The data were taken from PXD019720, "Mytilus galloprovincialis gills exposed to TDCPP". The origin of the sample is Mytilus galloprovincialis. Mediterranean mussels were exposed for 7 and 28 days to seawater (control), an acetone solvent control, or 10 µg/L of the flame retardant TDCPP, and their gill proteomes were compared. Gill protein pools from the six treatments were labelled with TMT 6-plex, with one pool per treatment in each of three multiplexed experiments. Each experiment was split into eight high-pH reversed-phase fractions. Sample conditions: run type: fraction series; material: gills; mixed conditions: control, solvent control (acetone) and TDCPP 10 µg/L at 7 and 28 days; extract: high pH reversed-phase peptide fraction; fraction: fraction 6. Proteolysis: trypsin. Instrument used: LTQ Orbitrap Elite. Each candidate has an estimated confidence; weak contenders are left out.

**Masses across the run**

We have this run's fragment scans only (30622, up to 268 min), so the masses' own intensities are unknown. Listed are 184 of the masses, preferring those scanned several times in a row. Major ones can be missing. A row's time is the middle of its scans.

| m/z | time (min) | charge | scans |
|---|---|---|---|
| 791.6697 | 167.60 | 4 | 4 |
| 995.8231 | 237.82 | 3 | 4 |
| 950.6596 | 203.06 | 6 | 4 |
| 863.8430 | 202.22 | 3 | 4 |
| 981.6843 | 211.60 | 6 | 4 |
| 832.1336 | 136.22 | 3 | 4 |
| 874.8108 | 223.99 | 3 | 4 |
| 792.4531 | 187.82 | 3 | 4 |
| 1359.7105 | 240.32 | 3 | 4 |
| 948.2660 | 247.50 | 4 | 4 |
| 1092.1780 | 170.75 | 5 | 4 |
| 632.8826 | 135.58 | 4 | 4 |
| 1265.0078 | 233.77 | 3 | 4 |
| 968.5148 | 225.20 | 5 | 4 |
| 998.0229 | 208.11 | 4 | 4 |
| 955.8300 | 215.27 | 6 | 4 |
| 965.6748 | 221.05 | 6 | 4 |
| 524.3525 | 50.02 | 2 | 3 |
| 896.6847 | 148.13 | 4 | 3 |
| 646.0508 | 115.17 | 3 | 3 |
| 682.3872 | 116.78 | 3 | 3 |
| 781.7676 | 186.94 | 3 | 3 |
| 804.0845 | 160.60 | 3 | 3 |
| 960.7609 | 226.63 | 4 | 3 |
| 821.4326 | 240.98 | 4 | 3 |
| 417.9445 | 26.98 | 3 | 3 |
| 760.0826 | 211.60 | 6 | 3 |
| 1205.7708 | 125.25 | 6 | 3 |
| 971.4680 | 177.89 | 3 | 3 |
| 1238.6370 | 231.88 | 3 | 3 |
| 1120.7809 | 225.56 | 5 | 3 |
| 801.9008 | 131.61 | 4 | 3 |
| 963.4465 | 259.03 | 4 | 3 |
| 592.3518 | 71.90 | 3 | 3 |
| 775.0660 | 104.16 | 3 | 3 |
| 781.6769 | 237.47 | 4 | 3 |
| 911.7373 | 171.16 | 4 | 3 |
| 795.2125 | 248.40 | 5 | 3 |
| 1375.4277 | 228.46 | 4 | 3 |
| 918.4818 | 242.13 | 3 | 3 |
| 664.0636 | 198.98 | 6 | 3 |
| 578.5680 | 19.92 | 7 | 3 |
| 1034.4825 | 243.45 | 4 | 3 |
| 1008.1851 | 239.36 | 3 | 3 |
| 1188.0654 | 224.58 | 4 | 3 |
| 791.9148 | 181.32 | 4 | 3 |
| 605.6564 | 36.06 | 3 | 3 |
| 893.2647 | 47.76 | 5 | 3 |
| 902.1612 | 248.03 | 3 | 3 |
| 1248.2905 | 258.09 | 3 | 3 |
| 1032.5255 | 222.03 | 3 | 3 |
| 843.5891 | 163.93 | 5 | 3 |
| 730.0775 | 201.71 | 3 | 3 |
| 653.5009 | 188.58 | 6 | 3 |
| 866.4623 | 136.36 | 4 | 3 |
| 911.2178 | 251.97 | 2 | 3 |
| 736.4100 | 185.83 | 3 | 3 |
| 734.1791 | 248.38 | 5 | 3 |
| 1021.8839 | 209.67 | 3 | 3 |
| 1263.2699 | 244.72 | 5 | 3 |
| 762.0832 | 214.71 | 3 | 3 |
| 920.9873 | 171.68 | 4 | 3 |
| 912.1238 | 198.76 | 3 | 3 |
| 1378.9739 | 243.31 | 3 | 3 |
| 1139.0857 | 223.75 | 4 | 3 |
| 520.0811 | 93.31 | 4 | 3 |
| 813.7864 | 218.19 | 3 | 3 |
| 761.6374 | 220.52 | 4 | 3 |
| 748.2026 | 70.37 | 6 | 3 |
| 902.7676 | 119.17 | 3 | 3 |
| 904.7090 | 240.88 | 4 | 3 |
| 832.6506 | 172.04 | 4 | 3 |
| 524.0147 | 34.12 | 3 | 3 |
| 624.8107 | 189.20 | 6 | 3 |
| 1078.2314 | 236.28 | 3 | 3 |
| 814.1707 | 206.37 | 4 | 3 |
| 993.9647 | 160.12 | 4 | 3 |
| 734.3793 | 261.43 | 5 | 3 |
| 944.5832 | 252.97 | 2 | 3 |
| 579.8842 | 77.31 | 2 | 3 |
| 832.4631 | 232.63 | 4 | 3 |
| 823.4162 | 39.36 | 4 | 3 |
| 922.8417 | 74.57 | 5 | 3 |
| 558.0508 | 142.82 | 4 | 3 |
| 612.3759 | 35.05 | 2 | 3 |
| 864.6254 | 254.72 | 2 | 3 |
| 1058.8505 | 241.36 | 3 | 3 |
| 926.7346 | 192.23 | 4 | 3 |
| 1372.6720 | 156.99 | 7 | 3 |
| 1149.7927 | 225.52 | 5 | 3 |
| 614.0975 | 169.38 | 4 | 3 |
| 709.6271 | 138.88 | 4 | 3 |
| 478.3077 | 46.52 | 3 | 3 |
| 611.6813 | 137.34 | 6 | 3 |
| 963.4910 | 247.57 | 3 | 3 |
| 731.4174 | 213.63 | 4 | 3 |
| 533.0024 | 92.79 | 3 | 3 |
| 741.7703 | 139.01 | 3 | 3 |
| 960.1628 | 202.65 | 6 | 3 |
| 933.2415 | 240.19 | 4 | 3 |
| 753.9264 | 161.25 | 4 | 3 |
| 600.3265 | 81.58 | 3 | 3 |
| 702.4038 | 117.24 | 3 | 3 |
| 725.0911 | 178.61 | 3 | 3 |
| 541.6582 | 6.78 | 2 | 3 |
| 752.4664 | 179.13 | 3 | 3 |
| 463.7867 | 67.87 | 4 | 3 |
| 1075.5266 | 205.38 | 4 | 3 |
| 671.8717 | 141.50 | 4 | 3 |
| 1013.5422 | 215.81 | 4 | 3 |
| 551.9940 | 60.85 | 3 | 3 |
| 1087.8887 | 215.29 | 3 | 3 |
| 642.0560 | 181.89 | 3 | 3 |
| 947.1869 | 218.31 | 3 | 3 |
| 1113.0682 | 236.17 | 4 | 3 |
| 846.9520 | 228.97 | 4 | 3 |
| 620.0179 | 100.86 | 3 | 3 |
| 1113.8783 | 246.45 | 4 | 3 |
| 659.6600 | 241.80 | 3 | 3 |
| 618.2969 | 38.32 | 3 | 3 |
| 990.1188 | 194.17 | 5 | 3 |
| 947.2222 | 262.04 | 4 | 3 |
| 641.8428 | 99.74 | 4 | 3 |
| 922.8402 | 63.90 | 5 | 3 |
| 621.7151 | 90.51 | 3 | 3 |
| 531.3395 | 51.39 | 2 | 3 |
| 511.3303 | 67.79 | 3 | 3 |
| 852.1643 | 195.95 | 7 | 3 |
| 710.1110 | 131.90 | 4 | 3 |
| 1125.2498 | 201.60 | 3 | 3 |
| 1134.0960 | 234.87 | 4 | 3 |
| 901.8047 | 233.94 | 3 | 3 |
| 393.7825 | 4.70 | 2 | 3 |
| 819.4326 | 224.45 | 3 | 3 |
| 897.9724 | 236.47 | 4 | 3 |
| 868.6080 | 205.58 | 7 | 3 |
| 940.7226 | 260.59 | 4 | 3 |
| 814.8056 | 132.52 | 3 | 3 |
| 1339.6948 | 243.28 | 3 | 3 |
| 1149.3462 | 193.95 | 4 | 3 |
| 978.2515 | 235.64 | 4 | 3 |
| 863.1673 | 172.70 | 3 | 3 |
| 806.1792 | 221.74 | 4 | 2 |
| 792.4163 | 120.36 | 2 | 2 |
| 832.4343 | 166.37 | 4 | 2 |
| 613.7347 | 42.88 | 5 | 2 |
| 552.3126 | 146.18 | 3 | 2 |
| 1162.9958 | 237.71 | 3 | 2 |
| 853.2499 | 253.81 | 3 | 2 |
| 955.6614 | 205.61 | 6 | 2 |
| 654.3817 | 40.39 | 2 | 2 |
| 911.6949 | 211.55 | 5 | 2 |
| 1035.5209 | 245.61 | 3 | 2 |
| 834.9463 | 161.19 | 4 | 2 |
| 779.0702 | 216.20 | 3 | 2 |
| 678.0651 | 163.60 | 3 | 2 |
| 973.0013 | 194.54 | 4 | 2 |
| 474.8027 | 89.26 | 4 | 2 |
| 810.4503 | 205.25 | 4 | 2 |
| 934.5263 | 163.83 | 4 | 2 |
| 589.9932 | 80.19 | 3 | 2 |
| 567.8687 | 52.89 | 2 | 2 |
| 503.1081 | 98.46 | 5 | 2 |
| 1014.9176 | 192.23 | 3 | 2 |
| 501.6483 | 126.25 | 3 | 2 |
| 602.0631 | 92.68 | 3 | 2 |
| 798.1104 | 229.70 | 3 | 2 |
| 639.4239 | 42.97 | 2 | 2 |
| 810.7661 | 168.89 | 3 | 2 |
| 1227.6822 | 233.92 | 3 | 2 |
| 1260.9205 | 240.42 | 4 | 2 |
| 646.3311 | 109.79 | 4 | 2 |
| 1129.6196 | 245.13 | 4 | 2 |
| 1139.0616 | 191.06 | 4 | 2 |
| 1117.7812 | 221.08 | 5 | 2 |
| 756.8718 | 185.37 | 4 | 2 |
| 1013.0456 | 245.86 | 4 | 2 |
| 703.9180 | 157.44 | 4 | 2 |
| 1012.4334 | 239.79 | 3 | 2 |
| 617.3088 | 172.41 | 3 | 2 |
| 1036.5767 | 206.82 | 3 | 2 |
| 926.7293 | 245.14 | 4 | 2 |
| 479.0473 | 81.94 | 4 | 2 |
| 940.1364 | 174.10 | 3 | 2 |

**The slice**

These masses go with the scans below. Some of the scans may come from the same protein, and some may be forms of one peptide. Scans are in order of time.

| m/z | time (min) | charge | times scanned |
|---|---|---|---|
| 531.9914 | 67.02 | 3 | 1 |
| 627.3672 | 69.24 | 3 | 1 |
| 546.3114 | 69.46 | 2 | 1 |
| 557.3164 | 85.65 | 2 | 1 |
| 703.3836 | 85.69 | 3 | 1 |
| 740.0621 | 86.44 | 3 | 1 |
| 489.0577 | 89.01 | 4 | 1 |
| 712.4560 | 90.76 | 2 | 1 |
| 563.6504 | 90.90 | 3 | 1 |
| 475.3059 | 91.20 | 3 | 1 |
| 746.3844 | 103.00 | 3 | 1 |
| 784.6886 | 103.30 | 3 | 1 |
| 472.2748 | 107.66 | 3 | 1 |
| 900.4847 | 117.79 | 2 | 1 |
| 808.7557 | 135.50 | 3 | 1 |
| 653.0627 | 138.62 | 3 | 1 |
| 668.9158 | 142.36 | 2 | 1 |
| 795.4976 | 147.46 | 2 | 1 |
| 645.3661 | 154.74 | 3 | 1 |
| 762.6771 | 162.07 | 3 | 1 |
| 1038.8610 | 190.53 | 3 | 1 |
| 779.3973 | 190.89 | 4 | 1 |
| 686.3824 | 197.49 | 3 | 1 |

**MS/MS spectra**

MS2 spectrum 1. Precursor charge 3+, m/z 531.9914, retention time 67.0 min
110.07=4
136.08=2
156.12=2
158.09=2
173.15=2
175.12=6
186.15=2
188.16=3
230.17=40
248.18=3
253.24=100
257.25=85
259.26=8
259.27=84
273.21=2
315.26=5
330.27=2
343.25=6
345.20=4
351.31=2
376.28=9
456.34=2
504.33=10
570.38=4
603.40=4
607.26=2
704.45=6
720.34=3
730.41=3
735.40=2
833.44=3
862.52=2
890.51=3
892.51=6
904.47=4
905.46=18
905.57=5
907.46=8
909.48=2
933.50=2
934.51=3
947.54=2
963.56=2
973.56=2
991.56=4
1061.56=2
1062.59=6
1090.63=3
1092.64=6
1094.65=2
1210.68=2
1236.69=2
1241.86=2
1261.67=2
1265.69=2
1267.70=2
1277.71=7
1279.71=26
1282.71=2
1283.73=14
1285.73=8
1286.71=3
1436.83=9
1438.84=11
Ions assigned: y1 +K[TMT6plex] (376.28) | y2 +Q (504.33) | y3 +V (603.40) | y4 +T (704.45) | y6 +GM (892.51) | b1 +[TMT6plex]-D (345.20) | b4 +K[TMT6plex]GM (890.51) | b5 +T (991.56) | b6 +V (1090.63) | b5-H2O (973.56) | a4 (862.52) | tag ion (230.17)
Match: [TMT6plex]-DK[TMT6plex]GMTVQK[TMT6plex]
Assignment confidence: 90%
Protein: Uncharacterized protein (MGAL_10B067132, A0A8B6CJ24)

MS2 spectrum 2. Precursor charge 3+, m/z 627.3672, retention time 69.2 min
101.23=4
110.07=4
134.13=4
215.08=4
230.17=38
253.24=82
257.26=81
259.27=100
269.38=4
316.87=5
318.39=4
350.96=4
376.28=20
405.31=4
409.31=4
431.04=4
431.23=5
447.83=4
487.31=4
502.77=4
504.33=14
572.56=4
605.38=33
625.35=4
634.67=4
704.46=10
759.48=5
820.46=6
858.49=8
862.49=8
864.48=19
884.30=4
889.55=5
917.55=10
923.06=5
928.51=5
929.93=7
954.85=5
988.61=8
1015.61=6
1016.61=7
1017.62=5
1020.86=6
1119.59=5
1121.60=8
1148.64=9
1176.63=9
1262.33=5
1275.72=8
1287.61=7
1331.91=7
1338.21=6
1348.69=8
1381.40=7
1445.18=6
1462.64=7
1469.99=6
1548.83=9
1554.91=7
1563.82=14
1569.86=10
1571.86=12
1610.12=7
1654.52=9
Ions assigned: y1 +K[TMT6plex] (376.28) | y2 +Q (504.33) | y3 +T (605.38) | y4 +V (704.46) | y5 +C[Carbamidomethyl] (864.48) | y8 +SAV (1121.60) | b3 +[TMT6plex]-GK[TMT6plex]D (759.48) | b5 +SA (917.55) | b6 +V (1016.61) | b7 +C[Carbamidomethyl] (1176.63) | b8 +V (1275.72) | y2-NH3 (487.31) | a5 (889.55) | a6 (988.61) | a7 (1148.64) | tag ion (230.17)
Match: [TMT6plex]-GK[TMT6plex]DSAVC[Carbamidomethyl]VTQK[TMT6plex]
Assignment confidence: 99%
Protein: 20S proteasome subunit alpha 1 (MGAL_10B071833, A0A8B6F3A2)

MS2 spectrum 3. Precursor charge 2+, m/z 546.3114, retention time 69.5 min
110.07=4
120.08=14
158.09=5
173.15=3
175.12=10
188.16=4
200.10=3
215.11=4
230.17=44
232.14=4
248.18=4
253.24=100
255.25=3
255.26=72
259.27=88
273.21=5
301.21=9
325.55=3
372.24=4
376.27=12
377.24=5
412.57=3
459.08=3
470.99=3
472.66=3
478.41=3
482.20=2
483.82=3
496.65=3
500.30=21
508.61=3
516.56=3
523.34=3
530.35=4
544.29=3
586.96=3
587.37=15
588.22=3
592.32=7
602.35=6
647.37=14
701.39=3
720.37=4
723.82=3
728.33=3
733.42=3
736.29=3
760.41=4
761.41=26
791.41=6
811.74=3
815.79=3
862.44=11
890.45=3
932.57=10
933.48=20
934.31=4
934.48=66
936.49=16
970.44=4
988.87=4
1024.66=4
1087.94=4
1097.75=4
Ions assigned: y1 +R (175.12) | y2 +G (232.14) | y5 +FNV (592.32) | y6 +Q (720.37) | y7 +A (791.41) | b1 +[TMT6plex]-A (301.21) | b2 +A (372.24) | b3 +Q (500.30) | b4 +F (647.37) | b5 +N (761.41) | y1-NH3 (158.09) | y2-NH3 (215.11) | a1 (273.21) | a5 (733.42) | immonium F (120.08) | tag ion (230.17)
Match: [TMT6plex]-AAQFNVGR
Assignment confidence: 99%
Protein: LRP2-binding protein (MGAL_10B073093, A0A8B6CET6)

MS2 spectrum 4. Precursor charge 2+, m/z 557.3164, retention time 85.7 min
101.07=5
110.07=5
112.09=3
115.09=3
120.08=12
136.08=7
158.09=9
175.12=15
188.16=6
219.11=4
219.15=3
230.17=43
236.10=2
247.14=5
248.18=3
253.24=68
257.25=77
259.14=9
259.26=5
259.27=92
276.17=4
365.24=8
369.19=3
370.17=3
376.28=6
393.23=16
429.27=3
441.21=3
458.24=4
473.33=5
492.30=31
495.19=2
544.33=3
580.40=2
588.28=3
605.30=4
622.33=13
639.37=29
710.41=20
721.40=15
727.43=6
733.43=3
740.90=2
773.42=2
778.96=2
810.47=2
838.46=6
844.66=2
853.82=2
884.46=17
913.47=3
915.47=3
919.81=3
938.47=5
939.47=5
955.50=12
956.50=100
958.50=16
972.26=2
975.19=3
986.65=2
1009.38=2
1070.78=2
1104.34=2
Ions assigned: y1 +R (175.12) | y2 +T (276.17) | y5 +FAQ (622.33) | y6 +V (721.40) | b1 +[TMT6plex]-Y (393.23) | b2 +V (492.30) | b3 +F (639.37) | b4 +A (710.41) | b5 +Q (838.46) | y1-NH3 (158.09) | y2-NH3 (259.14) | y4-NH3 (458.24) | y5-NH3 (605.30) | a1 (365.24) | a5 (810.47) | immonium Q (101.07) | immonium R-NH3 (112.09) | immonium F (120.08) | immonium Y (136.08) | tag ion (230.17)
Match: [TMT6plex]-YVFAQTR
Assignment confidence: 99%
Protein: LKD-rich protein-1 (A0A0K0YB29)

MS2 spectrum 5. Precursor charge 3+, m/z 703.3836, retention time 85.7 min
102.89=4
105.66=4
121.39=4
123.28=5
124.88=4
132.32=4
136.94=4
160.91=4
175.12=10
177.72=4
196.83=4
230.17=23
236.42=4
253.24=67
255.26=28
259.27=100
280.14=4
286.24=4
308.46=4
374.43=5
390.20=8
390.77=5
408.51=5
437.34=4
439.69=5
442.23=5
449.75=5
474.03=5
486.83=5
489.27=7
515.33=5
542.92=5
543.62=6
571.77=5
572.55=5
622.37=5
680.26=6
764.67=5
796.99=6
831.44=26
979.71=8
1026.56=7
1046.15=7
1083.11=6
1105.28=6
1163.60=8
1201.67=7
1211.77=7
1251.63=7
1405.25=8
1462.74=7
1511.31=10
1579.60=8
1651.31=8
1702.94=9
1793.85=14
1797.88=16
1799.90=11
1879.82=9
Ions assigned: y1 +R (175.12) | y4 +QVI (515.33) | y7 +ANM (831.44) | b1 +[TMT6plex]-C[Carbamidomethyl] (390.20) | b2 +V (489.27) | tag ion (230.17)
Match: [TMT6plex]-C[Carbamidomethyl]VATK[TMT6plex]SGDANMQVIR
Assignment confidence: 70%
Runners-up: anything else (prob. 30%)
Protein: Uncharacterized protein (MGAL_10B067132, A0A8B6CJ24), if the peptide is right

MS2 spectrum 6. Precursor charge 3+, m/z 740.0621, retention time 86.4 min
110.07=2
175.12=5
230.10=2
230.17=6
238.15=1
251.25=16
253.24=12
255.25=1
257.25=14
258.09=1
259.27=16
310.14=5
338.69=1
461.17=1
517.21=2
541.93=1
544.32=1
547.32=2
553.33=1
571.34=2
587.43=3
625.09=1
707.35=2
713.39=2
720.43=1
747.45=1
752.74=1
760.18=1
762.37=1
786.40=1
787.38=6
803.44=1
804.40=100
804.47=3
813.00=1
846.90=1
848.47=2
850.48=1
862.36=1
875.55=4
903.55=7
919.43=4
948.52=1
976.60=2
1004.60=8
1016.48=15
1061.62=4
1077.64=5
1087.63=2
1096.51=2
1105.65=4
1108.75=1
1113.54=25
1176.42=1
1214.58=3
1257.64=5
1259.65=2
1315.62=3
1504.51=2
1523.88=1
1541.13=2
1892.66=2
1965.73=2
Ions assigned: y1 +R (175.12) | y5 (547.32) | y6 +C[Carbamidomethyl] (707.35) | y7 +P (804.40) | y8 +D (919.43) | y9 +P (1016.48) | y10 +P (1113.54) | y11 +T (1214.58) | y12 +T (1315.62) | b1 +[TMT6plex]-K[TMT6plex] (587.43) | b2 +C[Carbamidomethyl] (747.45) | b3 +G (804.47) | b4 +V (903.55) | b5 +T (1004.60) | b6 +T (1105.65) | b6²⁺ (553.33) | y7-H2O (786.40) | y7-NH3 (787.38) | y10-NH3 (1096.51) | b6-H2O (1087.63) | b6-H2O²⁺ (544.32) | a4 (875.55) | a5 (976.60) | int(PC[Carbamidomethyl]-CO) (230.10) | int(PC[Carbamidomethyl]) (258.09) | int(PPD) (310.14) | int(PC[Carbamidomethyl]TSA) (517.21) | tag ion (230.17)
Match: [TMT6plex]-K[TMT6plex]C[Carbamidomethyl]GVTTPPDPC[Carbamidomethyl]TSALR
Assignment confidence: 99%
Protein: Uncharacterized protein (MGAL_10B067132, A0A8B6CJ24)

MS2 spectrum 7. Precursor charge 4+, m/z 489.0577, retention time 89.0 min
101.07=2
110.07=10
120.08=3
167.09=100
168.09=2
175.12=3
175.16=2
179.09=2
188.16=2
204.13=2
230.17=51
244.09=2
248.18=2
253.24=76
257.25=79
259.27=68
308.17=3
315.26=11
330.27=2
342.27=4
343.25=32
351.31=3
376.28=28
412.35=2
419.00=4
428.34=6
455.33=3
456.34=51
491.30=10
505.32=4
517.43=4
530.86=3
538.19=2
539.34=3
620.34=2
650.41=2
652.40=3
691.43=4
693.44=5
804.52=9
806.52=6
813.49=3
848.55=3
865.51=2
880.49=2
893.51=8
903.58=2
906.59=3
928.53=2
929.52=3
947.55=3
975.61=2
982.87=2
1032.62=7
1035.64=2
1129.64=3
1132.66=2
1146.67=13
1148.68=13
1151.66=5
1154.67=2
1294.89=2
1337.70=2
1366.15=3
Ions assigned: y1 +K[TMT6plex] (376.28) | y2 +D (491.30) | y5²⁺ +VLK[TMT6plex] (530.86) | y7²⁺ +NE (652.40) | b1 +[TMT6plex]-I (343.25) | b2 +L (456.34) | b5 +H[Carbamidomethyl]NE (893.51) | a1 (315.26) | a2 (428.34) | a5 (865.51) | immonium H (110.07) | tag ion (230.17)
Match: [TMT6plex]-ILH[Carbamidomethyl]NEVLK[TMT6plex]DK[TMT6plex]
Assignment confidence: 90%
Protein: a variant or close relative of Uncharacterized protein (MGAL_10B067132, A0A8B6CJ24)

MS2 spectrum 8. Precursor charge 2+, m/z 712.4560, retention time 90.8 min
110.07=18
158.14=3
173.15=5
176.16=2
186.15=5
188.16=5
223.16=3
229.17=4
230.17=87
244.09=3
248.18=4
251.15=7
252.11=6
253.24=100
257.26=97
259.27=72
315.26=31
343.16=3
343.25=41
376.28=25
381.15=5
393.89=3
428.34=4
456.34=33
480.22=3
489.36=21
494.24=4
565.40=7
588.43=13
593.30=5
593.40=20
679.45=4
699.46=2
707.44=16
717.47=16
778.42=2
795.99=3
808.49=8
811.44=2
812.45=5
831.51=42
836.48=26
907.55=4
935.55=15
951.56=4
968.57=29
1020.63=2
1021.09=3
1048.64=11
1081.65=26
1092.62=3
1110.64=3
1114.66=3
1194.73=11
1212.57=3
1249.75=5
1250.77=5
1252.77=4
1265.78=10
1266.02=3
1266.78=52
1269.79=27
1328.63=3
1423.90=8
Against scan 7, this peptide measures about 529.30 Da lighter. The peaks in common include that scan's b1, b2 and y1.
Ions assigned: y1 +K[TMT6plex] (376.28) | y2 +L (489.36) | y3 +V (588.43) | y4 +E (717.47) | y5 +N (831.51) | y6 +H (968.57) | y7 +L (1081.65) | b1 +[TMT6plex]-I (343.25) | b2 +L (456.34) | b3 +H (593.40) | b4 +N (707.44) | b5 +E (836.48) | b6 +V (935.55) | b7 +L (1048.64) | y4-H2O (699.46) | a1 (315.26) | a2 (428.34) | a3 (565.40) | a4 (679.45) | a5 (808.49) | a6 (907.55) | prec (1423.90) | int(LH-CO) (223.16) | int(NE) (244.09) | int(LH) (251.15) | int(HN) (252.11) | int(NEV) (343.16) | int(HNE) (381.15) | int(HNEV) (480.22) | int(LHNE) (494.24) | immonium H (110.07) | tag ion (230.17)
Match: [TMT6plex]-ILHNEVLK[TMT6plex]
Assignment confidence: 99%
Protein: a variant or close relative of Uncharacterized protein (MGAL_10B067132, A0A8B6CJ24)

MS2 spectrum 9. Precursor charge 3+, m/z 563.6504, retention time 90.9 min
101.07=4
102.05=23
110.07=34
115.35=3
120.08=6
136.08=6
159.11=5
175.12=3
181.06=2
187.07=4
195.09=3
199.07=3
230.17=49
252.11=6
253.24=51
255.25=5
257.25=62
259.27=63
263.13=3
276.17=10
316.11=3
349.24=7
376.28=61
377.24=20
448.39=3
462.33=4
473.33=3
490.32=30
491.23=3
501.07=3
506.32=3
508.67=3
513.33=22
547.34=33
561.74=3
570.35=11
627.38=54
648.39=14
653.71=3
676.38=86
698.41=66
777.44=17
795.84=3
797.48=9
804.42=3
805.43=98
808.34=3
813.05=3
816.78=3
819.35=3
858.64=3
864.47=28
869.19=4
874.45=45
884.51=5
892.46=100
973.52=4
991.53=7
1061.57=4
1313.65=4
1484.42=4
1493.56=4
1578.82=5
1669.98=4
Ions assigned: y1 +K[TMT6plex] (376.28) | y2 +H (513.33) | y3 +G (570.35) | y4 +G (627.38) | y5 +A (698.41) | y6 +V (797.48) | y7 +S (884.51) | b1 +[TMT6plex]-F (377.24) | b2 +I (490.32) | b3 +G (547.34) | b4 +E (676.38) | b5 +E (805.43) | b6 +S (892.46) | b7 +V (991.53) | b6-H2O (874.45) | b7-H2O (973.52) | a1 (349.24) | a2 (462.33) | a4 (648.39) | a5 (777.44) | a6 (864.47) | int(GE) (187.07) | int(GH) (195.09) | int(GGH) (252.11) | int(GEE) (316.11) | immonium E (102.05) | immonium H (110.07) | immonium F (120.08) | tag ion (230.17)
Match: [TMT6plex]-FIGEESVAGGHK[TMT6plex]
Assignment confidence: 99%
Protein: Inositol-1-monophosphatase (MGAL_10B085758, A0A8B6HF76)

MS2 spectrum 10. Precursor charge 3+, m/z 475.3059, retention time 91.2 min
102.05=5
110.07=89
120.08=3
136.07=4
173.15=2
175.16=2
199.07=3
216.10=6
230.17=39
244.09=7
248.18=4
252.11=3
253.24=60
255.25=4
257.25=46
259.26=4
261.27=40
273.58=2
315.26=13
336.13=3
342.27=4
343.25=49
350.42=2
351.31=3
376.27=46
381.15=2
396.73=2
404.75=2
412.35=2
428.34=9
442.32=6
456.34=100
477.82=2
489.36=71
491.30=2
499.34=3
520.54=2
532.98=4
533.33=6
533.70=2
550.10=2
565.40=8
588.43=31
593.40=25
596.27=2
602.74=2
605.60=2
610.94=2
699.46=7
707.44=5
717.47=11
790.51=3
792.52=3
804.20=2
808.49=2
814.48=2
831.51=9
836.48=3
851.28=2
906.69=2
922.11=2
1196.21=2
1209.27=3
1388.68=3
Same neutral mass as scan 8, in a different charge state and at about the same time. Shared peaks include that scan's b3, b4, b5, y1, y2, y3, y4 and y5.
Ions assigned: y1 +K[TMT6plex] (376.27) | y2 +L (489.36) | y3 +V (588.43) | y4 +E (717.47) | y5 +N (831.51) | b1 +[TMT6plex]-I (343.25) | b2 +L (456.34) | b3 +H (593.40) | b4 +N (707.44) | b5 +E (836.48) | y4-H2O (699.46) | y5-NH3 (814.48) | a1 (315.26) | a2 (428.34) | a3 (565.40) | a5 (808.49) | int(NE-CO) (216.10) | int(NE) (244.09) | int(HN) (252.11) | int(HNE) (381.15) | immonium E (102.05) | immonium H (110.07) | tag ion (230.17)
Match: [TMT6plex]-ILHNEVLK[TMT6plex]
Assignment confidence: 99%
Protein: a variant or close relative of Uncharacterized protein (MGAL_10B067132, A0A8B6CJ24)

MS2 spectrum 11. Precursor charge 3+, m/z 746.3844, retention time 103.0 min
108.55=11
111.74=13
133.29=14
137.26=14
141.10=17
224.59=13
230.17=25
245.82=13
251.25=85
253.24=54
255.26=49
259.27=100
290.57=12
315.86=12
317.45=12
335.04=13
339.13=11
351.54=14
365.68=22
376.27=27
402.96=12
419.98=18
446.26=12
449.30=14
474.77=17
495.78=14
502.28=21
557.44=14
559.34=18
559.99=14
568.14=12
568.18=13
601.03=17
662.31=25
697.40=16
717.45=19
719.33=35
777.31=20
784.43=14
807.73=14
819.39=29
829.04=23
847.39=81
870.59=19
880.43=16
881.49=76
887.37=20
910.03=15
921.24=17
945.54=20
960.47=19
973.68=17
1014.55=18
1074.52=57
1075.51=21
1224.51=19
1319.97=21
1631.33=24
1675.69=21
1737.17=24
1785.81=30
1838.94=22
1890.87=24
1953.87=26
Ions assigned: y1 +K[TMT6plex] (376.27) | y4 +SSF (697.40) | y5 +S (784.43) | y6 +P (881.49) | b3 +[TMT6plex]-NSA (502.28) | b4 +C[Carbamidomethyl] (662.31) | b5 +G (719.33) | b6 +Q (847.39) | b7 +L (960.47) | b8 +N (1074.52) | a6 (819.39) | tag ion (230.17)
Match: [TMT6plex]-NSAC[Carbamidomethyl]GQLNPANPSSSFK[TMT6plex]
Assignment confidence: 99%
Protein: Uncharacterized protein (MGAL_10B067132, A0A8B6CJ24)

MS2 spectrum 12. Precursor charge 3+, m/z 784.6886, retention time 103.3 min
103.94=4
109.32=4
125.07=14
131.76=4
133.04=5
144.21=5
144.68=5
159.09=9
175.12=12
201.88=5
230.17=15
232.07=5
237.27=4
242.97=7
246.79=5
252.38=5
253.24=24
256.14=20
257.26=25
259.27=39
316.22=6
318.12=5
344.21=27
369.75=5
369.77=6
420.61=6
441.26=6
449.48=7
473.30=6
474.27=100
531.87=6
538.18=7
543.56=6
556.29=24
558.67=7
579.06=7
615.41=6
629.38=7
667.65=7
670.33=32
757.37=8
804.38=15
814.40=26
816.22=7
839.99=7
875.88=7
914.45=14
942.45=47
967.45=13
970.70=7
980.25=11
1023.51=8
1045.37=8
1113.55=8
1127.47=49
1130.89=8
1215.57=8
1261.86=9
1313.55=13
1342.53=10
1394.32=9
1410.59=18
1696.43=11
Ions assigned: y1 +R (175.12) | y4 +PTT (474.27) | y7 +TND (804.38) | y8 +Y (967.45) | y9 +C[Carbamidomethyl] (1127.47) | y10 +W (1313.55) | y11 +P (1410.59) | b1 +[TMT6plex]-N (344.21) | b2 +P (441.26) | b3 +D (556.29) | b4 +N (670.33) | b5 +S (757.37) | b6 +G (814.40) | b7 +Q (942.45) | a1 (316.22) | a7 (914.45) | immonium C(cam) (133.04) | immonium W (159.09) | tag ion (230.17)
Match: [TMT6plex]-NPDNSGQPWC[Carbamidomethyl]YTNDPTTR
Assignment confidence: 99%
Protein: Uncharacterized protein (MGAL_10B067132, A0A8B6CJ24)

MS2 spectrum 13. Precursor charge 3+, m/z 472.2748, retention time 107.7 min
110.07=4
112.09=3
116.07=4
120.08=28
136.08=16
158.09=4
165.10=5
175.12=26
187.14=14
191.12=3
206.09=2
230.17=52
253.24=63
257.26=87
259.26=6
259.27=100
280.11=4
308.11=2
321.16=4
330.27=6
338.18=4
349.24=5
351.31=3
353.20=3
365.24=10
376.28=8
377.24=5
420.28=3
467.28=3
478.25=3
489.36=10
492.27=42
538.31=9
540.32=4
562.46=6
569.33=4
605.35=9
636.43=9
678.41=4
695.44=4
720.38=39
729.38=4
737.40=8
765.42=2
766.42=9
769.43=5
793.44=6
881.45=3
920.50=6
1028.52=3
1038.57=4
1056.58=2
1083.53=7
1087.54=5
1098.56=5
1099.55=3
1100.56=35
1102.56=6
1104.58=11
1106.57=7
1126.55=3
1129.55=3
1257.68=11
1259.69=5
Ions assigned: y1 +R (175.12) | y2 +Y (338.18) | y3 +K[TMT6plex] (695.44) | y6 +DLD (1038.57) | b1 +[TMT6plex]-F (377.24) | b2 +D (492.27) | b3 +L (605.35) | b4 +D (720.38) | y1-NH3 (158.09) | y2-NH3 (321.16) | y3-NH3 (678.41) | y4-NH3 (793.44) | a1 (349.24) | immonium R-NH3 (112.09) | immonium F (120.08) | immonium Y (136.08) | tag ion (230.17)
Match: [TMT6plex]-FDLDK[TMT6plex]YR
Assignment confidence: 99%
Protein: LKD-rich protein-1 (A0A0K0YB29)

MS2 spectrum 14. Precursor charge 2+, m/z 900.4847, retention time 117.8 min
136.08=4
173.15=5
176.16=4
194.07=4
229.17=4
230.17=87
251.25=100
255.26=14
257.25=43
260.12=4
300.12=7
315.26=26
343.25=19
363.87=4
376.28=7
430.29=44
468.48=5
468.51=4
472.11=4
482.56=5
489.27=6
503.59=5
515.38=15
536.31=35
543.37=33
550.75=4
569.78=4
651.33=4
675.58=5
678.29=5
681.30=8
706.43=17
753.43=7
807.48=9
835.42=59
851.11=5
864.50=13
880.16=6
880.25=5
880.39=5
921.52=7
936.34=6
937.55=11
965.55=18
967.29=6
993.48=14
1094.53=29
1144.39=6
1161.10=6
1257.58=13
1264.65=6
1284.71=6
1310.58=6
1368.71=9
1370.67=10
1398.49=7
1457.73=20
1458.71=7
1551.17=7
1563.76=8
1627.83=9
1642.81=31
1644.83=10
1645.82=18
Ions assigned: y1 +K[TMT6plex] (376.28) | y2 +C[Carbamidomethyl] (536.31) | y3 +D (651.33) | y5 +PS (835.42) | y7 +GT (993.48) | y8 +T (1094.53) | y9 +Y (1257.58) | y10 +I (1370.67) | y11 +S (1457.73) | b1 +[TMT6plex]-I (343.25) | b2 +S (430.29) | b3 +I (543.37) | b4 +Y (706.43) | b5 +T (807.48) | b6 +G (864.50) | b7 +T (965.55) | b10 +PSD (1264.65) | a1 (315.26) | a3 (515.38) | a7 (937.55) | int(TGT) (260.12) | int(PSD) (300.12) | immonium Y (136.08) | tag ion (230.17)
Match: [TMT6plex]-ISIYTGTPSDC[Carbamidomethyl]K[TMT6plex]
Assignment confidence: 99%
Protein: Uncharacterized protein (MGAL_10B067132, A0A8B6CJ24)

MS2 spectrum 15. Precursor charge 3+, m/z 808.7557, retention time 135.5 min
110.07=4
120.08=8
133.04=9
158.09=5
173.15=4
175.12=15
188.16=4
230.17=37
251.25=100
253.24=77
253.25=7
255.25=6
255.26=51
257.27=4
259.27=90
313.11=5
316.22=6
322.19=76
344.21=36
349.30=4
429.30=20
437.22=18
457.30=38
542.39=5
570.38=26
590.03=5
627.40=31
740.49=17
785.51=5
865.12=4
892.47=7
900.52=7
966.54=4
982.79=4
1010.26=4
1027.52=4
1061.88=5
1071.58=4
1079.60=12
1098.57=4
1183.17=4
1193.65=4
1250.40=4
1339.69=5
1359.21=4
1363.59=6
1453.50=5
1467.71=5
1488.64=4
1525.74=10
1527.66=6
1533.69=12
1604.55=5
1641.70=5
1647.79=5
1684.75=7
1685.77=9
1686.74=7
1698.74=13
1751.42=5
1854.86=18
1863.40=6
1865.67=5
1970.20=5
Ions assigned: y1 +R (175.12) | y2 +F (322.19) | y3 +D (437.22) | y7 (1079.60) | y8 +N (1193.65) | y10 +NC[Carbamidomethyl] (1467.71) | y12 +C[Carbamidomethyl]G (1684.75) | y14 +GL (1854.86) | b1 +[TMT6plex]-N (344.21) | b2 +L (457.30) | b3 +I (570.38) | b4 +G (627.40) | b5 +L (740.49) | b6 +C[Carbamidomethyl] (900.52) | b8 +GN (1071.58) | y1-NH3 (158.09) | y5-NH3 (892.47) | a1 (316.22) | a2 (429.30) | a3 (542.39) | immonium F (120.08) | immonium C(cam) (133.04) | tag ion (230.17) | y12 13C (1685.77)
Match: [TMT6plex]-NLIGLC[Carbamidomethyl]GNC[Carbamidomethyl]NGIK[TMT6plex]DDFR
Assignment confidence: 99%
Protein: Uncharacterized protein (MGAL_10B067132, A0A8B6CJ24)

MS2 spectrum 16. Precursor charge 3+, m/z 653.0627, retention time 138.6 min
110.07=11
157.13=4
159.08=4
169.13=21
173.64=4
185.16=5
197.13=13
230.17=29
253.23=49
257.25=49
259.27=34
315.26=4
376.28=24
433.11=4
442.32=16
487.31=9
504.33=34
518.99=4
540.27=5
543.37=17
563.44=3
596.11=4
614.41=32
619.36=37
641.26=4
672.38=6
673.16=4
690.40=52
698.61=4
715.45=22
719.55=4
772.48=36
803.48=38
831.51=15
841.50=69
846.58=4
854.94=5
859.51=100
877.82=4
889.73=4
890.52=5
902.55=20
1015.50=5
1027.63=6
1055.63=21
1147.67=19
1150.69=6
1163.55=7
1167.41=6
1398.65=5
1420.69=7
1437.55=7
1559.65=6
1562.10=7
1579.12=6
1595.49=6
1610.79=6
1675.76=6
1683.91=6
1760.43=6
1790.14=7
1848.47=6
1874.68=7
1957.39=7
Ions assigned: y1 +K[TMT6plex] (376.28) | y2 +Q (504.33) | y3 +D (619.36) | y4 +A (690.40) | y5 +L (803.48) | y6 +V (902.55) | y11²⁺ (672.38) | b2 +[TMT6plex]-LV (442.32) | b3 +T (543.37) | b4 +A (614.41) | b5 +T (715.45) | b6 +G (772.48) | b7 +S (859.51) | b9 +PV (1055.63) | y2-NH3 (487.31) | b7-H2O (841.50) | a1 (315.26) | a7 (831.51) | a9 (1027.63) | int(TG) (159.08) | int(PV-CO) (169.13) | int(PV) (197.13) | tag ion (230.17)
Match: [TMT6plex]-LVTATGSPVVLADQK[TMT6plex]
Assignment confidence: 99%
Protein: FAS1 domain-containing protein (MGAL_10B041564, A0A8B6F6T7)

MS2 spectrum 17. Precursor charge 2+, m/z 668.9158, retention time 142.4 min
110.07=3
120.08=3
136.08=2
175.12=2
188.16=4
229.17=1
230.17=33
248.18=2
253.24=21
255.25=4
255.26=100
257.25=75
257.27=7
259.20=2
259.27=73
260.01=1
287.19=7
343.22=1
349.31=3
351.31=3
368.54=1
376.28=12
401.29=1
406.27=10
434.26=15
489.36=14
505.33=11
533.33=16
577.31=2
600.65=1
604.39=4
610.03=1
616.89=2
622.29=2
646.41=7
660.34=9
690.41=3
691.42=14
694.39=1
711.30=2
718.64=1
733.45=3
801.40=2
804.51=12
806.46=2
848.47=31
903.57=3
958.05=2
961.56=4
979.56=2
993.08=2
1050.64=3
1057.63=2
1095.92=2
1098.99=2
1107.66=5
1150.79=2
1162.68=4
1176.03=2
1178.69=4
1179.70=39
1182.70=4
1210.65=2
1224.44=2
Ions assigned: y1 +K[TMT6plex] (376.28) | y2 +I (489.36) | y3 +D (604.39) | y4 +S (691.42) | y5 +L (804.51) | y6 +V (903.57) | y7 +F (1050.64) | b1 +[TMT6plex]-G (287.19) | b2 +F (434.26) | b3 +V (533.33) | b4 +L (646.41) | b5 +S (733.45) | b6 +D (848.47) | b7 +I (961.56) | a1 (259.20) | a2 (406.27) | a3 (505.33) | immonium F (120.08) | tag ion (230.17)
Match: [TMT6plex]-GFVLSDIK[TMT6plex]
Assignment confidence: 99%
Protein: Uncharacterized protein (MGAL_10B067132, A0A8B6CJ24)

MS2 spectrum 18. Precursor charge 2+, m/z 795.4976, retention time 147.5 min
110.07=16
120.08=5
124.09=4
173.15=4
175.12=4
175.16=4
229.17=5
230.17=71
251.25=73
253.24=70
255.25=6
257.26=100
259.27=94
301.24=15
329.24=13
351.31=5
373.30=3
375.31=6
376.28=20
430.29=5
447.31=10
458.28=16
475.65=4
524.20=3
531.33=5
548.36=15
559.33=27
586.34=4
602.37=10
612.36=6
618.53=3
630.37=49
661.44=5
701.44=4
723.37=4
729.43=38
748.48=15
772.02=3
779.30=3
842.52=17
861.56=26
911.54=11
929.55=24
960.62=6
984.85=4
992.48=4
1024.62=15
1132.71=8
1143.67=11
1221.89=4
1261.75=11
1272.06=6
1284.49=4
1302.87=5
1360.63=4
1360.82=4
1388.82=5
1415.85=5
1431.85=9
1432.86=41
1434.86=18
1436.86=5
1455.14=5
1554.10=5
Ions assigned: y1 +K[TMT6plex] (376.28) | y2 +A (447.31) | y3 +T (548.36) | y4 +I (661.44) | y5 +S (748.48) | y6 +L (861.56) | y7 +V (960.62) | y9 +TA (1132.71) | y10 +E (1261.75) | b1 +[TMT6plex]-V (329.24) | b2 +E (458.28) | b3 +T (559.33) | b4 +A (630.37) | b5 +V (729.43) | b6 +L (842.52) | b7 +S (929.55) | b9 +IT (1143.67) | b4-H2O (612.36) | b7-H2O (911.54) | b8-H2O (1024.62) | a1 (301.24) | a2 (430.29) | a3 (531.33) | a4 (602.37) | a5 (701.44) | tag ion (230.17)
Match: [TMT6plex]-VETAVLSITAK[TMT6plex]
Assignment confidence: 99%
Protein: 26S proteasome regulatory subunit N2 (MGAL_10B062801, A0A8B6GSK5)

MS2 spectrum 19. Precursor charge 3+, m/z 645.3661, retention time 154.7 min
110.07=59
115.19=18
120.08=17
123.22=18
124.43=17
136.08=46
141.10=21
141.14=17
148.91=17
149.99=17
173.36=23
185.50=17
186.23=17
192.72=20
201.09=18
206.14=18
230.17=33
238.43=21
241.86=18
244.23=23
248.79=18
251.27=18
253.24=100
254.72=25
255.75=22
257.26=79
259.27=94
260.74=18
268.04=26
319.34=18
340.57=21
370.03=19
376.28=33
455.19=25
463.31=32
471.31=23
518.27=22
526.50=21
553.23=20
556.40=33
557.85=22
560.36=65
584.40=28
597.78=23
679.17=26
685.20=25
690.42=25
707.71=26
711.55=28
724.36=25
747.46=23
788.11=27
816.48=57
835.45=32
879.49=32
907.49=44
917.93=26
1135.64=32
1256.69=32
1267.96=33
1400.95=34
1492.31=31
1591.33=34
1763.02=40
Ions assigned: y1 +K[TMT6plex] (376.28) | y2 +S (463.31) | y3 +P (560.36) | b2 +[TMT6plex]-LQ (471.31) | b3 +L (584.40) | b4 +Y (747.46) | b5 +C[Carbamidomethyl] (907.49) | a3 (556.40) | a5 (879.49) | immonium Y (136.08) | tag ion (230.17)
Match: [TMT6plex]-LQLYC[Carbamidomethyl]LPAADPSK[TMT6plex]
Assignment confidence: 85%
Runners-up: anything else (prob. 15%)
Protein: LKD-rich protein-1 (A0A0K0YB29)

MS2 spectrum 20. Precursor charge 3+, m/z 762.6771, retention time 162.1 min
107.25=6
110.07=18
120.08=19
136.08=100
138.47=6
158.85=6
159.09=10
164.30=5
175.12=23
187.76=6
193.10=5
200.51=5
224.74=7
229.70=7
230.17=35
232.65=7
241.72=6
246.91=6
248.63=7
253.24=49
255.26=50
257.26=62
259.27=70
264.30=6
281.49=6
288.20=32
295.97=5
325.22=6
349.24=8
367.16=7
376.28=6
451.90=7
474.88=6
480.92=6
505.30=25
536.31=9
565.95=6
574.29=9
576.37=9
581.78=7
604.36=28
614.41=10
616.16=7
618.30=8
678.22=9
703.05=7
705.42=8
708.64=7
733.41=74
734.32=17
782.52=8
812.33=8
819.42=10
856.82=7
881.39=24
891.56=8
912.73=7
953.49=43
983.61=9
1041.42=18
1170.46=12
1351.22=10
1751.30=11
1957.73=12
Ions assigned: y1 +R (175.12) | y2 +L (288.20) | y5 +GND (574.29) | y6 +C[Carbamidomethyl] (734.32) | y7 +F (881.39) | y8 +C[Carbamidomethyl] (1041.42) | y9 +E (1170.46) | b3 +[TMT6plex]-FAG (505.30) | b4 +V (604.36) | b5 +E (733.41) | b7 +YG (953.49) | a1 (349.24) | a4 (576.37) | a5 (705.42) | immonium F (120.08) | immonium Y (136.08) | tag ion (230.17)
Match: [TMT6plex]-FAGVEYGYEC[Carbamidomethyl]FC[Carbamidomethyl]GNDLR
Assignment confidence: 99%
Protein: a variant or close relative of Uncharacterized protein (MGAL_10B067132, A0A8B6CJ24)

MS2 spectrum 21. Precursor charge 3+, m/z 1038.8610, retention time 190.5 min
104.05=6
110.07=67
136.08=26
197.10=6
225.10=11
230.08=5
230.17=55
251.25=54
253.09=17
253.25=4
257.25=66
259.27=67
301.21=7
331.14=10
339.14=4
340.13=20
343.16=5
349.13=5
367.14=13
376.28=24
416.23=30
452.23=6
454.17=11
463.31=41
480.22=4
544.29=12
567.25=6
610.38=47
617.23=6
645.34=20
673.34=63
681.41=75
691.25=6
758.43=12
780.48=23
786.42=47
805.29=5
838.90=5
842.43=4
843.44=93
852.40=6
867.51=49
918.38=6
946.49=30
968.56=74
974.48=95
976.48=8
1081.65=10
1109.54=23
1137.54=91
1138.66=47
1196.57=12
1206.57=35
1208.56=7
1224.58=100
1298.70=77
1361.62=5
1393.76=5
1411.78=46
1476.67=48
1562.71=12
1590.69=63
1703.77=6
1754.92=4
Ions assigned: y1 +K[TMT6plex] (376.28) | y2 +S (463.31) | y3 +F (610.38) | y4 +A (681.41) | y5 +V (780.48) | y6 +S (867.51) | y7 +T (968.56) | y8 +I (1081.65) | y9 +G (1138.66) | y10 +C[Carbamidomethyl] (1298.70) | y11 +I (1411.78) | b1 +[TMT6plex]-A (301.21) | b2 +D (416.23) | b3 +Q (544.29) | b4 +E (673.34) | b5 +I (786.42) | b6 +G (843.44) | b7 +M (974.48) | b8 +Y (1137.54) | b9 +S (1224.58) | b11 +HD (1476.67) | b12 +N (1590.69) | b13²⁺ +I (852.40) | y11-H2O (1393.76) | b9-H2O (1206.57) | a4 (645.34) | a5 (758.43) | a7 (946.49) | a8 (1109.54) | a9 (1196.57) | a12 (1562.71) | int(SH-CO) (197.10) | int(SH) (225.10) | int(DN) (230.08) | int(HD) (253.09) | int(IC[Carbamidomethyl]G) (331.14) | int(SHD) (340.13) | int(DNI) (343.16) | int(HDN) (367.14) | int(SHDN) (454.17) | int(HDNI) (480.22) | immonium M (104.05) | immonium H (110.07) | immonium Y (136.08) | tag ion (230.17)
Match: [TMT6plex]-ADQEIGMYSHDNIIC[Carbamidomethyl]GITSVAFSK[TMT6plex]
Assignment confidence: 99%
Protein: Guanine nucleotide-binding protein G(I)/G(S)/G(T) subunit beta-1 (MGAL_10B085388, A0A8B6ERM7)

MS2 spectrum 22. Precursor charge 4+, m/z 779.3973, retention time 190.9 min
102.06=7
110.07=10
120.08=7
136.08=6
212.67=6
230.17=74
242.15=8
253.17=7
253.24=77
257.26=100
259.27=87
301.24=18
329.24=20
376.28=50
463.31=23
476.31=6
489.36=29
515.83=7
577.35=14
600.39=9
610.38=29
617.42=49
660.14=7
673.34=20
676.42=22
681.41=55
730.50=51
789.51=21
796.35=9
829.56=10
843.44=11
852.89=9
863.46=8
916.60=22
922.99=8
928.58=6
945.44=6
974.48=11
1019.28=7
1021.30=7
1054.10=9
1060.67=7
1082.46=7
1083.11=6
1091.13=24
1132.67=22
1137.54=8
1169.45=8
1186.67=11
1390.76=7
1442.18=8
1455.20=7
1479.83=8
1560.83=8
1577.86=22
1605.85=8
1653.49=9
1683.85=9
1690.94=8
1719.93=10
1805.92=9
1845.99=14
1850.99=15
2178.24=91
Same neutral mass as scan 21, at another charge and at about the same time. Recurring here: scan 21's b4, b6, b7, b8, y1, y2, y3 and y4.
Ions assigned: y1 +K[TMT6plex] (376.28) | y2 +S (463.31) | y3 +F (610.38) | y4 +A (681.41) | b4 (673.34) | b6 +IG (843.44) | b7 +M (974.48) | b8 +Y (1137.54) | immonium E (102.06) | immonium H (110.07) | immonium F (120.08) | immonium Y (136.08) | tag ion (230.17)
Match: [TMT6plex]-ADQEIGMYSHDNIIC[Carbamidomethyl]GITSVAFSK[TMT6plex]
Assignment confidence: 90%
Protein: Guanine nucleotide-binding protein G(I)/G(S)/G(T) subunit beta-1 (MGAL_10B085388, A0A8B6ERM7)

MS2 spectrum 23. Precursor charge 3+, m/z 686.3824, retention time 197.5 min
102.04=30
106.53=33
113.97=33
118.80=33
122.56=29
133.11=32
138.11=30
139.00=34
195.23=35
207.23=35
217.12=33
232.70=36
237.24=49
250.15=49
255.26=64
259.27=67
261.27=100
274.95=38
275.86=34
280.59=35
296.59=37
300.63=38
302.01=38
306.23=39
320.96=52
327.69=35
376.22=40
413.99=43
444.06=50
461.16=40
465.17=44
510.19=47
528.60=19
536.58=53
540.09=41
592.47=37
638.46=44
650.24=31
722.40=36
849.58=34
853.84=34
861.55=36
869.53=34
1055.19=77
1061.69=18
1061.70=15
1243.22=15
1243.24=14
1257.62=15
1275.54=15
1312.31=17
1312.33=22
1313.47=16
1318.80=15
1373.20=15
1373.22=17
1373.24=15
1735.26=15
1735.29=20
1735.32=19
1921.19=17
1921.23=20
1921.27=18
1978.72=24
Ions assigned: none
Match: unassigned

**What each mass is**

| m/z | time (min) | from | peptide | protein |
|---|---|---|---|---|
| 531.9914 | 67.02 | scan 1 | [TMT6plex]-DK[TMT6plex]GMTVQK[TMT6plex] | Uncharacterized protein (A0A8B6CJ24) |
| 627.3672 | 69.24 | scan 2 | [TMT6plex]-GK[TMT6plex]DSAVC[Carbamidomethyl]VTQK[TMT6plex] | 20S proteasome subunit alpha 1 (A0A8B6F3A2) |
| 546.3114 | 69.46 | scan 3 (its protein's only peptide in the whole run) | [TMT6plex]-AAQFNVGR | LRP2-binding protein (A0A8B6CET6) (rests on one peptide) |
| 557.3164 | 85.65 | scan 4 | [TMT6plex]-YVFAQTR | LKD-rich protein-1 (A0A0K0YB29) |
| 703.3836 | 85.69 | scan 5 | [TMT6plex]-C[Carbamidomethyl]VATK[TMT6plex]SGDANMQVIR (uncertain) | Uncharacterized protein (A0A8B6CJ24), if the peptide is right |
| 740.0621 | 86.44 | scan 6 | [TMT6plex]-K[TMT6plex]C[Carbamidomethyl]GVTTPPDPC[Carbamidomethyl]TSALR | Uncharacterized protein (A0A8B6CJ24) |
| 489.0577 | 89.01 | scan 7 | [TMT6plex]-ILH[Carbamidomethyl]NEVLK[TMT6plex]DK[TMT6plex] | a variant or close relative of Uncharacterized protein (A0A8B6CJ24) |
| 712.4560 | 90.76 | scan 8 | [TMT6plex]-ILHNEVLK[TMT6plex] | a variant or close relative of Uncharacterized protein (A0A8B6CJ24) |
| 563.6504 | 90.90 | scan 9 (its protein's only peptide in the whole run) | [TMT6plex]-FIGEESVAGGHK[TMT6plex] | Inositol-1-monophosphatase (A0A8B6HF76) (rests on one peptide) |
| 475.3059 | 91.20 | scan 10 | [TMT6plex]-ILHNEVLK[TMT6plex] | a variant or close relative of Uncharacterized protein (A0A8B6CJ24) |
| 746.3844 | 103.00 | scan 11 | [TMT6plex]-NSAC[Carbamidomethyl]GQLNPANPSSSFK[TMT6plex] | Uncharacterized protein (A0A8B6CJ24) |
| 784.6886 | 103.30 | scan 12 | [TMT6plex]-NPDNSGQPWC[Carbamidomethyl]YTNDPTTR | Uncharacterized protein (A0A8B6CJ24) |
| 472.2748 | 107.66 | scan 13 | [TMT6plex]-FDLDK[TMT6plex]YR | LKD-rich protein-1 (A0A0K0YB29) |
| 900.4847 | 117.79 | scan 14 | [TMT6plex]-ISIYTGTPSDC[Carbamidomethyl]K[TMT6plex] | Uncharacterized protein (A0A8B6CJ24) |
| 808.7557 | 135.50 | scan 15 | [TMT6plex]-NLIGLC[Carbamidomethyl]GNC[Carbamidomethyl]NGIK[TMT6plex]DDFR | Uncharacterized protein (A0A8B6CJ24) |
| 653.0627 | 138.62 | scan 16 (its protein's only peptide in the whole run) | [TMT6plex]-LVTATGSPVVLADQK[TMT6plex] | FAS1 domain-containing protein (A0A8B6F6T7) (rests on one peptide) |
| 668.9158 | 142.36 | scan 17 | [TMT6plex]-GFVLSDIK[TMT6plex] | Uncharacterized protein (A0A8B6CJ24) |
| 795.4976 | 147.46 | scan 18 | [TMT6plex]-VETAVLSITAK[TMT6plex] | 26S proteasome regulatory subunit N2 (A0A8B6GSK5) |
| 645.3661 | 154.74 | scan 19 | [TMT6plex]-LQLYC[Carbamidomethyl]LPAADPSK[TMT6plex] | LKD-rich protein-1 (A0A0K0YB29) |
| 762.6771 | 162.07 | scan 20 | [TMT6plex]-FAGVEYGYEC[Carbamidomethyl]FC[Carbamidomethyl]GNDLR | a variant or close relative of Uncharacterized protein (A0A8B6CJ24) |
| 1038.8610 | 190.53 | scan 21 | [TMT6plex]-ADQEIGMYSHDNIIC[Carbamidomethyl]GITSVAFSK[TMT6plex] | Guanine nucleotide-binding protein G(I)/G(S)/G(T) subunit beta-1 (A0A8B6ERM7) |
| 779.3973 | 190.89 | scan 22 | [TMT6plex]-ADQEIGMYSHDNIIC[Carbamidomethyl]GITSVAFSK[TMT6plex] | Guanine nucleotide-binding protein G(I)/G(S)/G(T) subunit beta-1 (A0A8B6ERM7) |
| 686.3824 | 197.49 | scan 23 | unknown | - |

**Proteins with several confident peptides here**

- Scans 1, 6, 7, 8, 10, 11, 12, 14, 15, 17 and 20: 10 peptides of Uncharacterized protein (MGAL_10B067132, A0A8B6CJ24) or of its close relatives. Scan 5 may belong here too.
- Scans 4, 13 and 19: 3 peptides of LKD-rich protein-1 (A0A0K0YB29). These scans cover residues 68-74, 92-104 and 189-195 of its 223 residues.